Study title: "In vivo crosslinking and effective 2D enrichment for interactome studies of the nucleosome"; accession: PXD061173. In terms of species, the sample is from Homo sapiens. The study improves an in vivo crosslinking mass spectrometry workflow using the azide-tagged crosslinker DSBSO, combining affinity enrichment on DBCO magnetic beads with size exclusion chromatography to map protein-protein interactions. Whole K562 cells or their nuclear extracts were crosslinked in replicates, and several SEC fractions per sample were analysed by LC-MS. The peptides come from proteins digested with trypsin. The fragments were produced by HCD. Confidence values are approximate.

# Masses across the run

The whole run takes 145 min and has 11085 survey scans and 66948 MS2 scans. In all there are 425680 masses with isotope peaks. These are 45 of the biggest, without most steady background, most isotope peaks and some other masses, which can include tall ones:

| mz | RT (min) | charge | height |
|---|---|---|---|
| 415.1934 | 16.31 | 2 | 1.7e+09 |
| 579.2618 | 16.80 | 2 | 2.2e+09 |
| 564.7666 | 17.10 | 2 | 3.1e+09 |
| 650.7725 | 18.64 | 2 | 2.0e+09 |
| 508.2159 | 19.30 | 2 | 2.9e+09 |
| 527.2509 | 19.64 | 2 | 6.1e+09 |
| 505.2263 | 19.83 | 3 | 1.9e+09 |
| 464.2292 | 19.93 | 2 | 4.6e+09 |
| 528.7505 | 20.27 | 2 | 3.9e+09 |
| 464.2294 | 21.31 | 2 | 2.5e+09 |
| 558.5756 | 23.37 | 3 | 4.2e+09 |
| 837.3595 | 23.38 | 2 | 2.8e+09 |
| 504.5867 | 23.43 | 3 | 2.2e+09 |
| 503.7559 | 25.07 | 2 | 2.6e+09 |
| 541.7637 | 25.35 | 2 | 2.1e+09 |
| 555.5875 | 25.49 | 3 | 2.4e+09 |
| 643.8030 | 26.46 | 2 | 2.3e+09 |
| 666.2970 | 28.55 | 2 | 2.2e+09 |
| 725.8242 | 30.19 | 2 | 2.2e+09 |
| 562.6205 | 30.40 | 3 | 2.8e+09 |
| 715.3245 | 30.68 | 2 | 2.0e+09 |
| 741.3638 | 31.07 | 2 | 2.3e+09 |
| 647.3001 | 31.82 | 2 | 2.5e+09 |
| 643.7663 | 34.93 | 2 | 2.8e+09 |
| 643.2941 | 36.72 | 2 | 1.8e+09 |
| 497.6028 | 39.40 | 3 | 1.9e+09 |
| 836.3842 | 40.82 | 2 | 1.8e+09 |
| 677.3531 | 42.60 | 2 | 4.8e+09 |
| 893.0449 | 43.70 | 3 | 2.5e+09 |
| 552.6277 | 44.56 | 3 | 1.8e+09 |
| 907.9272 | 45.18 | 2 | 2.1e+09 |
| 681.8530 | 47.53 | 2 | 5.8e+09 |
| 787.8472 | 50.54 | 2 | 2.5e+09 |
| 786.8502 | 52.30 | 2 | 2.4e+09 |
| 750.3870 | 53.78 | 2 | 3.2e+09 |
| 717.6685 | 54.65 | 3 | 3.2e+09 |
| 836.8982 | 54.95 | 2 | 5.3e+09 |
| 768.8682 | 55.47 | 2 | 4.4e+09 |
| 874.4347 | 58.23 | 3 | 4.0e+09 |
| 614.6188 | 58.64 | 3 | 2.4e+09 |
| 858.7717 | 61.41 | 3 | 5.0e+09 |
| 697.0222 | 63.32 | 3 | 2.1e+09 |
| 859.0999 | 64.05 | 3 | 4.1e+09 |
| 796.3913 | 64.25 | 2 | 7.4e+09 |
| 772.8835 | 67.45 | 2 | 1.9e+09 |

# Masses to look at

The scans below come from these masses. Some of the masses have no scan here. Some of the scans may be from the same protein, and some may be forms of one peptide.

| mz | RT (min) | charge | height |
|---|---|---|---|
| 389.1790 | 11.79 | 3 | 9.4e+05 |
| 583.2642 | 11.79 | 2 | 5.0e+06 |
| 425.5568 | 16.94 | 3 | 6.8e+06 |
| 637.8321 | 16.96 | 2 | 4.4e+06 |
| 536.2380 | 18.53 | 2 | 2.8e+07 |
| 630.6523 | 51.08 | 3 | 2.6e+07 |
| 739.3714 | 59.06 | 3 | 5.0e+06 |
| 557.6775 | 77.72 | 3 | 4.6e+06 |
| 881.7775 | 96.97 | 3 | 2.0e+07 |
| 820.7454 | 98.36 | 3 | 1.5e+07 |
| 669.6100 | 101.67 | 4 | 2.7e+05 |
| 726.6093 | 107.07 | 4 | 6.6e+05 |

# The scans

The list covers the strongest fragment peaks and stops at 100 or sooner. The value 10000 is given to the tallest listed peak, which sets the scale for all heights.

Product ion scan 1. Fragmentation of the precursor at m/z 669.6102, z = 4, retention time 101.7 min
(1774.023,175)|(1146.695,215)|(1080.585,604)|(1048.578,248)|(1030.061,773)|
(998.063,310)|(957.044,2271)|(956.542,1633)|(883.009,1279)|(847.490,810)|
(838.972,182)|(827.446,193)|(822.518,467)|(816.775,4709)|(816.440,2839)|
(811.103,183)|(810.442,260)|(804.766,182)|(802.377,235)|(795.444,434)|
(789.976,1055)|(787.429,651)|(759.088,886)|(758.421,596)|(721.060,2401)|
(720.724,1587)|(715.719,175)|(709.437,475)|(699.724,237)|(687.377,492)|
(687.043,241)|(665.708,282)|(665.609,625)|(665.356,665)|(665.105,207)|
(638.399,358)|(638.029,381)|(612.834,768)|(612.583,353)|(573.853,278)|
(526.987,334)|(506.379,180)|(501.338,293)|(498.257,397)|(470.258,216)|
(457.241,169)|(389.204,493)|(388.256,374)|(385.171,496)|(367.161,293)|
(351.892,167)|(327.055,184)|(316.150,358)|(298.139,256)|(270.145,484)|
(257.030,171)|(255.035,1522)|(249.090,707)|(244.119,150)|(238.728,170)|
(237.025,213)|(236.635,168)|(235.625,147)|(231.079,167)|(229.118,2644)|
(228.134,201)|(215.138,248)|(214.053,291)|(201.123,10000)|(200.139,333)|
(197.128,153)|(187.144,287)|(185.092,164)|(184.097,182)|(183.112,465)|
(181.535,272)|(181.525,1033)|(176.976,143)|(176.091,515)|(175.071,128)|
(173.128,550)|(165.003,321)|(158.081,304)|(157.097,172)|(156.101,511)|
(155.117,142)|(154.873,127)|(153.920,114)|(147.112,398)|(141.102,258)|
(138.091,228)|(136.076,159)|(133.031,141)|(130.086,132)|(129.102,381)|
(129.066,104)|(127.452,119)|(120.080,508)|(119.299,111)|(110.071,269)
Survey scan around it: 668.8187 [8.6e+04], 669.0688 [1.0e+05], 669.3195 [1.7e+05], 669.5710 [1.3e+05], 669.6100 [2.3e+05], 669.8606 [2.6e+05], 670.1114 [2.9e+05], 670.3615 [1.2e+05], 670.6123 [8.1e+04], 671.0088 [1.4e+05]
Putative peptide: DISSITM(ox)FADYRLPQVLAHLGALK
Confidence: confident, 99%
Lower-ranked matches: n/a
Annotation:
110.071	H immonium
120.080	F immonium
129.066	int. GA
129.102	y1-H2O
130.086	y1-NH3
136.076	Y immonium
147.112	y1
175.071	int. SS
187.144	int. IT-CO
197.128	int. IT-H2O
200.139	int. QV-CO
201.123	a2
215.138	int. IT
228.134	int. QV
229.118	b2
231.079	int. TM(ox)-H2O
249.090	int. TM(ox)
298.139	b3-H2O
316.150	b3
385.171	b4-H2O
388.256	y4
389.204	int. SSIT
498.257	b5-H2O
501.338	y5
526.987	y14 3+
573.853	y11 2+
612.583	y22 4+
612.834	y22 4+ iso1
638.029	y17 3+
638.399	y6
665.105	p-H2O 4+
665.356	p-NH3 4+
665.609	p-NH3 4+ iso1
687.043	y18 3+
687.377	y18 3+ iso1
709.437	y7
720.724	y19 3+
721.060	y19 3+ iso1
758.421	y20 3+
787.429	y21 3+
789.976	y14 2+
816.440	y22 3+
816.775	y22 3+ iso1
822.518	y8
838.972	y15-NH3 2+
847.490	y15 2+
883.009	y16 2+
956.542	y17 2+
957.044	y17 2+ iso1
998.063	y18-CH4SO 2+
1030.061	y18 2+
1048.578	y19-CH4SO 2+
1080.585	y19 2+
1146.695	y11

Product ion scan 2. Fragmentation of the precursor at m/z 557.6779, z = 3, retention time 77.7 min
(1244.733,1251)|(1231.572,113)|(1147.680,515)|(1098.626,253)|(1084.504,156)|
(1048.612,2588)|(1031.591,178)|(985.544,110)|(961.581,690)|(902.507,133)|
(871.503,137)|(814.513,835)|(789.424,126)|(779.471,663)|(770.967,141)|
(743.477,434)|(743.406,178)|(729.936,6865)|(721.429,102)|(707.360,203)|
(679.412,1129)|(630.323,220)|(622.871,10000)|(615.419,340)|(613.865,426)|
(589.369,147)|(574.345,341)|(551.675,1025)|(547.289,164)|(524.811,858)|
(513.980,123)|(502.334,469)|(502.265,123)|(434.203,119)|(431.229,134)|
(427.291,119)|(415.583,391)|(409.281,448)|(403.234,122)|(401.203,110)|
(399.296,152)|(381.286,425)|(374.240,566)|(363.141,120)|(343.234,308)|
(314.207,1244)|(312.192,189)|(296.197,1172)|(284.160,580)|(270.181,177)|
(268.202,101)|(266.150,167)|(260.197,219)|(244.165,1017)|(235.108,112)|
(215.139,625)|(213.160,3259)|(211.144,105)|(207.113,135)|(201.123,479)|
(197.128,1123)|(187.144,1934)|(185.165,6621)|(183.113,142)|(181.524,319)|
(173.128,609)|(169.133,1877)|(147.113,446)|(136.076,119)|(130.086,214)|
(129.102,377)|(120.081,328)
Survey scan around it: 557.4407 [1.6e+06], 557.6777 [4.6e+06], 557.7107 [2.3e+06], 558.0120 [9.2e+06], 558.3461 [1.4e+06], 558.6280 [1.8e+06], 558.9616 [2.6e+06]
Putative peptide: LVTLPVSFAQLKNLK
Confidence: confident, 99%
Lower-ranked matches: n/a
Annotation:
120.081	F immonium
129.102	y1-H2O
130.086	y1-NH3
147.113	y1
169.133	int. PV-CO
173.128	int. VT-CO
183.113	int. VT-H2O
185.165	a2
187.144	int. TL-CO
197.128	int. PV
201.123	int. VT
207.113	int. SF-CO
211.144	int. LP
213.160	b2
215.139	int. TL
235.108	int. SF
260.197	y2
266.150	int. PVS-H2O
284.160	int. PVS
296.197	b3-H2O
312.192	int. TLP
314.207	b3
374.240	y3
399.296	a4
409.281	b4-H2O
427.291	b4
431.229	int. PVSF
434.203	int. SFAQ
502.265	int. PVSFA
502.334	y4
524.811	y9 2+
551.675	p-H2O 3+
574.345	y10 2+
613.865	y11-H2O 2+
615.419	y5
622.871	y11 2+
630.323	int. PVSFAQ
679.412	y12 2+
721.429	y13-NH3 2+
729.936	y13 2+
743.477	y6
779.471	y14 2+
814.513	y7
961.581	y8
1031.591	y9-NH3
1048.612	y9
1147.680	y10
1244.733	y11

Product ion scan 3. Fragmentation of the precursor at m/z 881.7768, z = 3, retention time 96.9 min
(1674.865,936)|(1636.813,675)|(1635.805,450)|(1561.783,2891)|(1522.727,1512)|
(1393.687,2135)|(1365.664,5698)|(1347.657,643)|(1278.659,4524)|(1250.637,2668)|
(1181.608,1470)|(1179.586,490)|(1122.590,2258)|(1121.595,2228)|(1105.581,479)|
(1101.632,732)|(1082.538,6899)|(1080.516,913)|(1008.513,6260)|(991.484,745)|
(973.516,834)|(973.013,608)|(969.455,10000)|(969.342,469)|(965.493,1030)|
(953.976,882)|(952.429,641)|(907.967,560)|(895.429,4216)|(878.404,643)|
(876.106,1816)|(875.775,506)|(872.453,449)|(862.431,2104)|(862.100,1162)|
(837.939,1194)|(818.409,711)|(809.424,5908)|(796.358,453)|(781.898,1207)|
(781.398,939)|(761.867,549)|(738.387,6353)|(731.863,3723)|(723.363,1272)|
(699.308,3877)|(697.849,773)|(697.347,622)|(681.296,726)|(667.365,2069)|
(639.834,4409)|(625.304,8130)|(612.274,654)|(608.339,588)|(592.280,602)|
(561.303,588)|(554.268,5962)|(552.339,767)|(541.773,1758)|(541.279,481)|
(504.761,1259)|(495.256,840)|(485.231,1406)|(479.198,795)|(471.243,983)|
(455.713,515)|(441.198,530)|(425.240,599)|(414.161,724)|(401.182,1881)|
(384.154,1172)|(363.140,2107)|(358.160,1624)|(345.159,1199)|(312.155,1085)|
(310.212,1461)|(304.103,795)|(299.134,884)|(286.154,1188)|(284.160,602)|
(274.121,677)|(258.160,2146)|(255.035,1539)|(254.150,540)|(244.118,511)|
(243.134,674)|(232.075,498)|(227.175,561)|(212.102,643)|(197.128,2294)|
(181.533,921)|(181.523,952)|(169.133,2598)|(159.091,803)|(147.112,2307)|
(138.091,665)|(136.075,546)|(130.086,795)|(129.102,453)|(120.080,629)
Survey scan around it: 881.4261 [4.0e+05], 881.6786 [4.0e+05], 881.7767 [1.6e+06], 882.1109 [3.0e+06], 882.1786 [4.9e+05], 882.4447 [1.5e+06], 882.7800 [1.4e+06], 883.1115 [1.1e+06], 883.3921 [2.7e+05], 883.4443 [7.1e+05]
Putative peptide: no reliable match

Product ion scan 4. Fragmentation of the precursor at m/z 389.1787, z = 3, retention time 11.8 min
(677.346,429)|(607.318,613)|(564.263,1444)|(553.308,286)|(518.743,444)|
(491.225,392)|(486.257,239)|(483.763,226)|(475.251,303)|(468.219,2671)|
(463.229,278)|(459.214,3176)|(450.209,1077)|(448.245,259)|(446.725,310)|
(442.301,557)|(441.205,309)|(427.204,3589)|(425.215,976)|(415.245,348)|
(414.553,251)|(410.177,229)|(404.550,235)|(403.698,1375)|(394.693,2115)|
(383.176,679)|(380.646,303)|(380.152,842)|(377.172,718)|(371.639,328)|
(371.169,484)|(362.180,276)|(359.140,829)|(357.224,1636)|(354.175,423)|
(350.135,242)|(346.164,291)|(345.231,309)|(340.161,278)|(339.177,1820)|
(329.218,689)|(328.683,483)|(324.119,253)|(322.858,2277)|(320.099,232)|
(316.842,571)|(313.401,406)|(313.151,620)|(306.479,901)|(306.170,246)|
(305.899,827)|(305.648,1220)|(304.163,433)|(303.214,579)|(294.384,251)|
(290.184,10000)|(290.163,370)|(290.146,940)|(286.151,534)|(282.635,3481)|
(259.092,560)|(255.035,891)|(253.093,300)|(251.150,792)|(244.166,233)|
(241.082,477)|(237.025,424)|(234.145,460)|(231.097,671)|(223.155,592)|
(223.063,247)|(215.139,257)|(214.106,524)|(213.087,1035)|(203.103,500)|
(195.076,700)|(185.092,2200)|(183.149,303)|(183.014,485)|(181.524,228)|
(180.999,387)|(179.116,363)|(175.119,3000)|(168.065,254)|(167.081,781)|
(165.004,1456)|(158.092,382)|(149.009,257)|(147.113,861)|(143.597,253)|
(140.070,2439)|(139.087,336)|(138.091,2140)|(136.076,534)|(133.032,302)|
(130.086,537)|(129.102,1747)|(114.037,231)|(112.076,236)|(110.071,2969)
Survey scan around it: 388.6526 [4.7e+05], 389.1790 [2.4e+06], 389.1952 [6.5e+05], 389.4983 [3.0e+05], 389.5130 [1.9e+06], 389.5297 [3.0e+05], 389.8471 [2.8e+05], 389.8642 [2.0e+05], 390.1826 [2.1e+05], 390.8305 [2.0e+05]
Putative peptide: ETEELHHDR
Confidence: confident, 99%
Lower-ranked matches: n/a
Annotation:
110.071	H immonium
158.092	y1-NH3
175.119	y1
203.103	a2
213.087	b2-H2O
214.106	y3 2+
231.097	b2
282.635	y4 2+
290.146	y2
339.177	y5 2+
346.164	y8 3+
383.176	p-H2O 3+
394.693	y6-H2O 2+
403.698	y6 2+
410.177	y3-NH3
427.204	y3
459.214	y7-H2O 2+
468.219	y7 2+
518.743	y8 2+
564.263	y4
677.346	y5

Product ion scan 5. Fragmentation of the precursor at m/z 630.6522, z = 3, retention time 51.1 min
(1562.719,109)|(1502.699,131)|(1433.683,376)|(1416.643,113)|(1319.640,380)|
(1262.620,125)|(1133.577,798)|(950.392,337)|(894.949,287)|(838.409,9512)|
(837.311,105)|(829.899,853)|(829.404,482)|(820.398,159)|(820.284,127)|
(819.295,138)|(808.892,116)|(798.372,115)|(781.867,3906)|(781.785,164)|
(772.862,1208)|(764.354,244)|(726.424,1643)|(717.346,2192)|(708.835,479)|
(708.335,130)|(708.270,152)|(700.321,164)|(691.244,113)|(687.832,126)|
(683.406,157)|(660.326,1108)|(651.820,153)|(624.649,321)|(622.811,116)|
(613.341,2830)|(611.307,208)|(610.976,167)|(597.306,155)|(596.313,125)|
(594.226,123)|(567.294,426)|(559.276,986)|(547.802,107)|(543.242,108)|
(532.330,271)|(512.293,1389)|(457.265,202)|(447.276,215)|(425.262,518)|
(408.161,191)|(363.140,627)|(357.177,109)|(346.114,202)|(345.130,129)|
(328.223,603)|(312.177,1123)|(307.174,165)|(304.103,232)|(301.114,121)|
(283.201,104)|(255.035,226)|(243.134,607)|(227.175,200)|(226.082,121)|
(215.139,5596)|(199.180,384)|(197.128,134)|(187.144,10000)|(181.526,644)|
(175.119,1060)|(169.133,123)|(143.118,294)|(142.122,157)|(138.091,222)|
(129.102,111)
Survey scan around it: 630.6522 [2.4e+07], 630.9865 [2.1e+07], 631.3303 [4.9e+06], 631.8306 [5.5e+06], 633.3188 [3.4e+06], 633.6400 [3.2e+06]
Putative peptide: LTLENSSGTKS(ph)AFVTVR
Confidence: unlikely, 15%
Lower-ranked matches: LTLENS(ph)SGTKSAFVTVR [unlikely, 5%]; LTLENSS(ph)GTKSAFVTVR [unlikely, 5%]; anything else [likely, 75%]
Too few site-determining ions to place the modification firmly.
Annotation for the first candidate:
175.119	y1
187.144	a2
197.128	b2-H2O
215.139	b2
243.134	int. LE
328.223	b3
357.177	int. LEN
457.265	b4
559.276	y15 3+
624.649	p-H2O 3+
651.820	y12-NH3 2+
660.326	y12 2+
700.321	b13-NH3 2+
708.335	y13-H2O 2+
708.835	b13 2+
717.346	y13 2+
772.862	y14-H2O 2+
781.867	y14 2+
808.892	b15 2+
829.404	y15-H2O 2+
829.899	y15-NH3 2+
838.409	y15 2+
1319.640	y12
1416.643	b13
1433.683	y13
1562.719	y14

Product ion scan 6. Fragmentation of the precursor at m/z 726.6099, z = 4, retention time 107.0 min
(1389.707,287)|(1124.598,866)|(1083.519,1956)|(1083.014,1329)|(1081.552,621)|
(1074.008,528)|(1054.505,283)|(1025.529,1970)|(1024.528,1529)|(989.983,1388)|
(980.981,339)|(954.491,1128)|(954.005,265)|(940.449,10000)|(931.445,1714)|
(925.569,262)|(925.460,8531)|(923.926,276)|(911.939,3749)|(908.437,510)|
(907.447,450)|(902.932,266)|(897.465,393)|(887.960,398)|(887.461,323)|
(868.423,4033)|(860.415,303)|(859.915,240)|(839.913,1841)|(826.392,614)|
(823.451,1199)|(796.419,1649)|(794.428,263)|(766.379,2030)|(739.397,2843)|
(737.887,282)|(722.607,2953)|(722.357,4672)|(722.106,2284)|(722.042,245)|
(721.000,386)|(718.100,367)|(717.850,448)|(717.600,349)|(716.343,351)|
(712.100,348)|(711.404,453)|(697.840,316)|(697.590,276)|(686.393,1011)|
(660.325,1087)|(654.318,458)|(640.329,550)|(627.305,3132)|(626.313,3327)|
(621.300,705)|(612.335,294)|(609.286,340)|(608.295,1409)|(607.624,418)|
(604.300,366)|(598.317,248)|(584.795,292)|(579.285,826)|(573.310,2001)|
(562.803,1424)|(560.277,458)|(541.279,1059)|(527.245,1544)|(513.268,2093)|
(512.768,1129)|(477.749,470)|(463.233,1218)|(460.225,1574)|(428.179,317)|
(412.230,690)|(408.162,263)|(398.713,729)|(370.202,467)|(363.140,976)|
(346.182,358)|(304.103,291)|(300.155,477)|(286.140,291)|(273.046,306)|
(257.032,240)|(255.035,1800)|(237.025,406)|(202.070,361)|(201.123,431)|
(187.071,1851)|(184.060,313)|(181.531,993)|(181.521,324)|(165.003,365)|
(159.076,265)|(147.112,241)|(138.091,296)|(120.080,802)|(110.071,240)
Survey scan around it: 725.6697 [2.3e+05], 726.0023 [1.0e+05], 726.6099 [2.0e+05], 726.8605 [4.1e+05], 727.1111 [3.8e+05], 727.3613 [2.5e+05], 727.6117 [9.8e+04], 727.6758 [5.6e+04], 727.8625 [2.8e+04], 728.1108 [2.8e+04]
Putative peptide: unknown

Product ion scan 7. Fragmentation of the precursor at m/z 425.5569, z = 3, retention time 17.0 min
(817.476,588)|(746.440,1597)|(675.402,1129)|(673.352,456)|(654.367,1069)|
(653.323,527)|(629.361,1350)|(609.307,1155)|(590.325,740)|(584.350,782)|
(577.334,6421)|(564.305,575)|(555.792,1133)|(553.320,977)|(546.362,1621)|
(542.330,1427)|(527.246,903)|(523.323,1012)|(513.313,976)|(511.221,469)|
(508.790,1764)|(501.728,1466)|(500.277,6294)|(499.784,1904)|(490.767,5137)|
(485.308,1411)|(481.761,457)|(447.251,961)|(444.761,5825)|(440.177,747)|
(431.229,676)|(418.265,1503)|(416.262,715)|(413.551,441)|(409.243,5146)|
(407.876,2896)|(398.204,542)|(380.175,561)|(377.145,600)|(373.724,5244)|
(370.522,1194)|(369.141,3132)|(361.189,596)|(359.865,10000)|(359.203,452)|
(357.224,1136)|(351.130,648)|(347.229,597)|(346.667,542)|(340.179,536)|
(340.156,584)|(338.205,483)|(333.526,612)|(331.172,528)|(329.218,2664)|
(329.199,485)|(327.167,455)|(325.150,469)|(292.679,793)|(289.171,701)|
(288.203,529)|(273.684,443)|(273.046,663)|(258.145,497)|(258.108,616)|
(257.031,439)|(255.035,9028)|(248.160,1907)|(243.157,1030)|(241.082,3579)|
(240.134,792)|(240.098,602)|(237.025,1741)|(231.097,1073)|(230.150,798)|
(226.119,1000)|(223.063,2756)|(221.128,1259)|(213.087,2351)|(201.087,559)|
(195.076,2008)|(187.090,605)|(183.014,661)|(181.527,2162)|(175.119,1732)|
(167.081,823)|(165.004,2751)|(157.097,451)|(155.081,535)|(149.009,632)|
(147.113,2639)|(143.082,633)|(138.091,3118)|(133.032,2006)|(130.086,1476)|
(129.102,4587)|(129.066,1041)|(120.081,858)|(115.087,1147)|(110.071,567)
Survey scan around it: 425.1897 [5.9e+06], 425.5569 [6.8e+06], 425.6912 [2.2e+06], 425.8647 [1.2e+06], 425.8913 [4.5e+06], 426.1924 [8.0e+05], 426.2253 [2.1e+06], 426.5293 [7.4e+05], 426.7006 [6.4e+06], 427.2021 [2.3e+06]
Putative peptide: EEQAAAEKAVTK
Confidence: confident, 99%
Lower-ranked matches: n/a
Annotation:
129.102	y1-H2O
130.086	y1-NH3
147.113	y1
230.150	y2-H2O
231.097	a2
241.082	b2-H2O
248.160	y2
273.684	y5 2+
329.199	y6-H2O 2+
329.218	y3-H2O
338.205	y6 2+
347.229	y3
369.141	b3-H2O
373.724	y7 2+
409.243	y8 2+
418.265	y4
440.177	b4-H2O
444.761	y9 2+
499.784	y10-H2O 2+
500.277	y10-NH3 2+
508.790	y10 2+
546.362	y5
564.305	y11-H2O 2+
675.402	y6
746.440	y7
817.476	y8

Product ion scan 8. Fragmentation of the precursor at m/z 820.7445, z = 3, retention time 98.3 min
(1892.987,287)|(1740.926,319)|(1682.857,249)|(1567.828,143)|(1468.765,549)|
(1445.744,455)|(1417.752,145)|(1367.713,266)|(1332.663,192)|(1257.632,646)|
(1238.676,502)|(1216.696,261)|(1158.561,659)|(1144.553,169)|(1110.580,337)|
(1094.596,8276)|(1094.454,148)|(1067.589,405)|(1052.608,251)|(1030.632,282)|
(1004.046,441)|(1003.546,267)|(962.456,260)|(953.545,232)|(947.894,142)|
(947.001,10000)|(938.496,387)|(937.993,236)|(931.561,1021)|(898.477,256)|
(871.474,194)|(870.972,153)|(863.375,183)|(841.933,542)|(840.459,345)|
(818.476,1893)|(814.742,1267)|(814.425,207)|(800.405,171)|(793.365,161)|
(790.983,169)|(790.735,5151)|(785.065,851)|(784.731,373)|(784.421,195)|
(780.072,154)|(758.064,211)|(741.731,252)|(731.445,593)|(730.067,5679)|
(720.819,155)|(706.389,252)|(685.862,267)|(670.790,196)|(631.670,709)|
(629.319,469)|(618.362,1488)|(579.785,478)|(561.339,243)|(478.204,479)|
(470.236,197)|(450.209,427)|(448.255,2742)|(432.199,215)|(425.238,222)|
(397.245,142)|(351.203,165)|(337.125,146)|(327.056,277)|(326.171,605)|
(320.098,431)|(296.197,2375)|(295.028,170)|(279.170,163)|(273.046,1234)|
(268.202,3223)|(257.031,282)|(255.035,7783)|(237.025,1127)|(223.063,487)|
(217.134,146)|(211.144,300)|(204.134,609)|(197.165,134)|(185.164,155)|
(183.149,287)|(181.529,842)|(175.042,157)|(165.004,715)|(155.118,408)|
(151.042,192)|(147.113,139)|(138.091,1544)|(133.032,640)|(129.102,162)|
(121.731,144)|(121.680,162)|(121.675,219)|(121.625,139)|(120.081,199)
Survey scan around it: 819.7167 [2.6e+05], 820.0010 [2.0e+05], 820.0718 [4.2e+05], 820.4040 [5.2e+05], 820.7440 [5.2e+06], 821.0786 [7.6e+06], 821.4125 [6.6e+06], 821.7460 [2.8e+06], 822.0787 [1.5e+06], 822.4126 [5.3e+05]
Putative peptide: IPC(cam)AEMSDKGLYSFEVKNSVGK as its M+1 isotope
Confidence: unlikely, 30%
Lower-ranked matches: anything else [likely, 70%]
Annotation:
120.081	F immonium
129.102	y1-H2O
147.113	y1
183.149	a2
204.134	y2
211.144	b2
629.319	y11 2+
685.862	y12 2+
731.445	y7
814.742	p-NH3 3+
1094.596	y10
1257.632	y11

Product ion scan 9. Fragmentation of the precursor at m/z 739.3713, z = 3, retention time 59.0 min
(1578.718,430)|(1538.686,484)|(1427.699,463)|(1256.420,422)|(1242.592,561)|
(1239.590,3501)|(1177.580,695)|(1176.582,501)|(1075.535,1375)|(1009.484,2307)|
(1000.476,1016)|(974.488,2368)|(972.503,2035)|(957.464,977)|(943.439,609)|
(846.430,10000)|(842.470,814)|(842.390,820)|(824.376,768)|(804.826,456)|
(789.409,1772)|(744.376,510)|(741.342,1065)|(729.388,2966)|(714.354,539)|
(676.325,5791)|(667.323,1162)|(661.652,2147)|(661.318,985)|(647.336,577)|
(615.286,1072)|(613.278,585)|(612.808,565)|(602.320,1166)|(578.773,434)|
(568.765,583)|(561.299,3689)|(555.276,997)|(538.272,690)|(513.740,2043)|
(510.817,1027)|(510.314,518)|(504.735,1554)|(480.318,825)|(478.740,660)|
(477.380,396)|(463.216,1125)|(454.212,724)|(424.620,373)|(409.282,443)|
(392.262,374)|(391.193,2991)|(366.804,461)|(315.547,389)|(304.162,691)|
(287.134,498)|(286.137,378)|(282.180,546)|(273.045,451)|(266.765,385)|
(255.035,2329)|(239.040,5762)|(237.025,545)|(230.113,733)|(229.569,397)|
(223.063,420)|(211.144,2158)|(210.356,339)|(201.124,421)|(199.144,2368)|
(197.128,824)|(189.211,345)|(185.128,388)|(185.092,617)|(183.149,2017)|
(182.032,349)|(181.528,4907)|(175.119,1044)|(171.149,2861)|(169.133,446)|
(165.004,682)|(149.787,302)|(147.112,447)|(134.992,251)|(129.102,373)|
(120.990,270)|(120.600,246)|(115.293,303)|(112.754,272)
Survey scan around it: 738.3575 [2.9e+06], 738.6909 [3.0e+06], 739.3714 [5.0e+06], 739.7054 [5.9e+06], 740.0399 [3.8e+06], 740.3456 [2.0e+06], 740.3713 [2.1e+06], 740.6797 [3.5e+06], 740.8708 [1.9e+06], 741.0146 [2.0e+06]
Putative peptide: VVPLAGTDGETTTQGLDGLSER
Confidence: confident, 99%
Lower-ranked matches: n/a
Annotation:
169.133	int. VP-CO
171.149	a2
175.119	y1
183.149	int. PL-CO
185.128	int. LA
197.128	int. VP
199.144	b2
201.124	int. LS
211.144	int. PL
230.113	int. TQ
282.180	int. PLA
286.137	int. GLD
287.134	y2-NH3
304.162	y2
391.193	y3
409.282	b4
478.740	y9-H2O 2+
480.318	b5
538.272	y10 2+
555.276	int. PLAGTD
561.299	y5
676.325	y6
789.409	y7
846.430	y8
957.464	y9-NH3
974.488	y9
1000.476	y20-H2O 2+
1009.484	y20 2+
1075.535	y10
1176.582	y11
1177.580	y11 iso1
1427.699	b15
1578.718	y15

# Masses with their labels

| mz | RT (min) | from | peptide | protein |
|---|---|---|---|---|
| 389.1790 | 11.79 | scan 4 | ETEELHHDR | EDF1 |
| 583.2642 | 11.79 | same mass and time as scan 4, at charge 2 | ETEELHHDR | EDF1 |
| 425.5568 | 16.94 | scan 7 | EEQAAAEKAVTK | RPSA (or a close relative) |
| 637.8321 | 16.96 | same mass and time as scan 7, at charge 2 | EEQAAAEKAVTK | RPSA (or a close relative) |
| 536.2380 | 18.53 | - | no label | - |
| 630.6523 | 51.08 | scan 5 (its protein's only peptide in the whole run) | LTLENSSGTKS(ph)AFVTVR (only a guess) | TTN, if the peptide is right (rests on one peptide) |
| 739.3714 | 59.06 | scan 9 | VVPLAGTDGETTTQGLDGLSER | ALDOC |
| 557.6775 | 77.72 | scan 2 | LVTLPVSFAQLKNLK | LRRC59 |
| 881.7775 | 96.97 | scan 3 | no label | - |
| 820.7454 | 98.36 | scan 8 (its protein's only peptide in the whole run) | IPC(cam)AEMSDKGLYSFEVKNSVGK as its M+1 isotope (only a guess) | TTN, if the peptide is right (rests on one peptide) |
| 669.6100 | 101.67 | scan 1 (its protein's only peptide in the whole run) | DISSITM(ox)FADYRLPQVLAHLGALK | QNG1 (rests on one peptide) |
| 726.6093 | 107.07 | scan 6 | no label | - |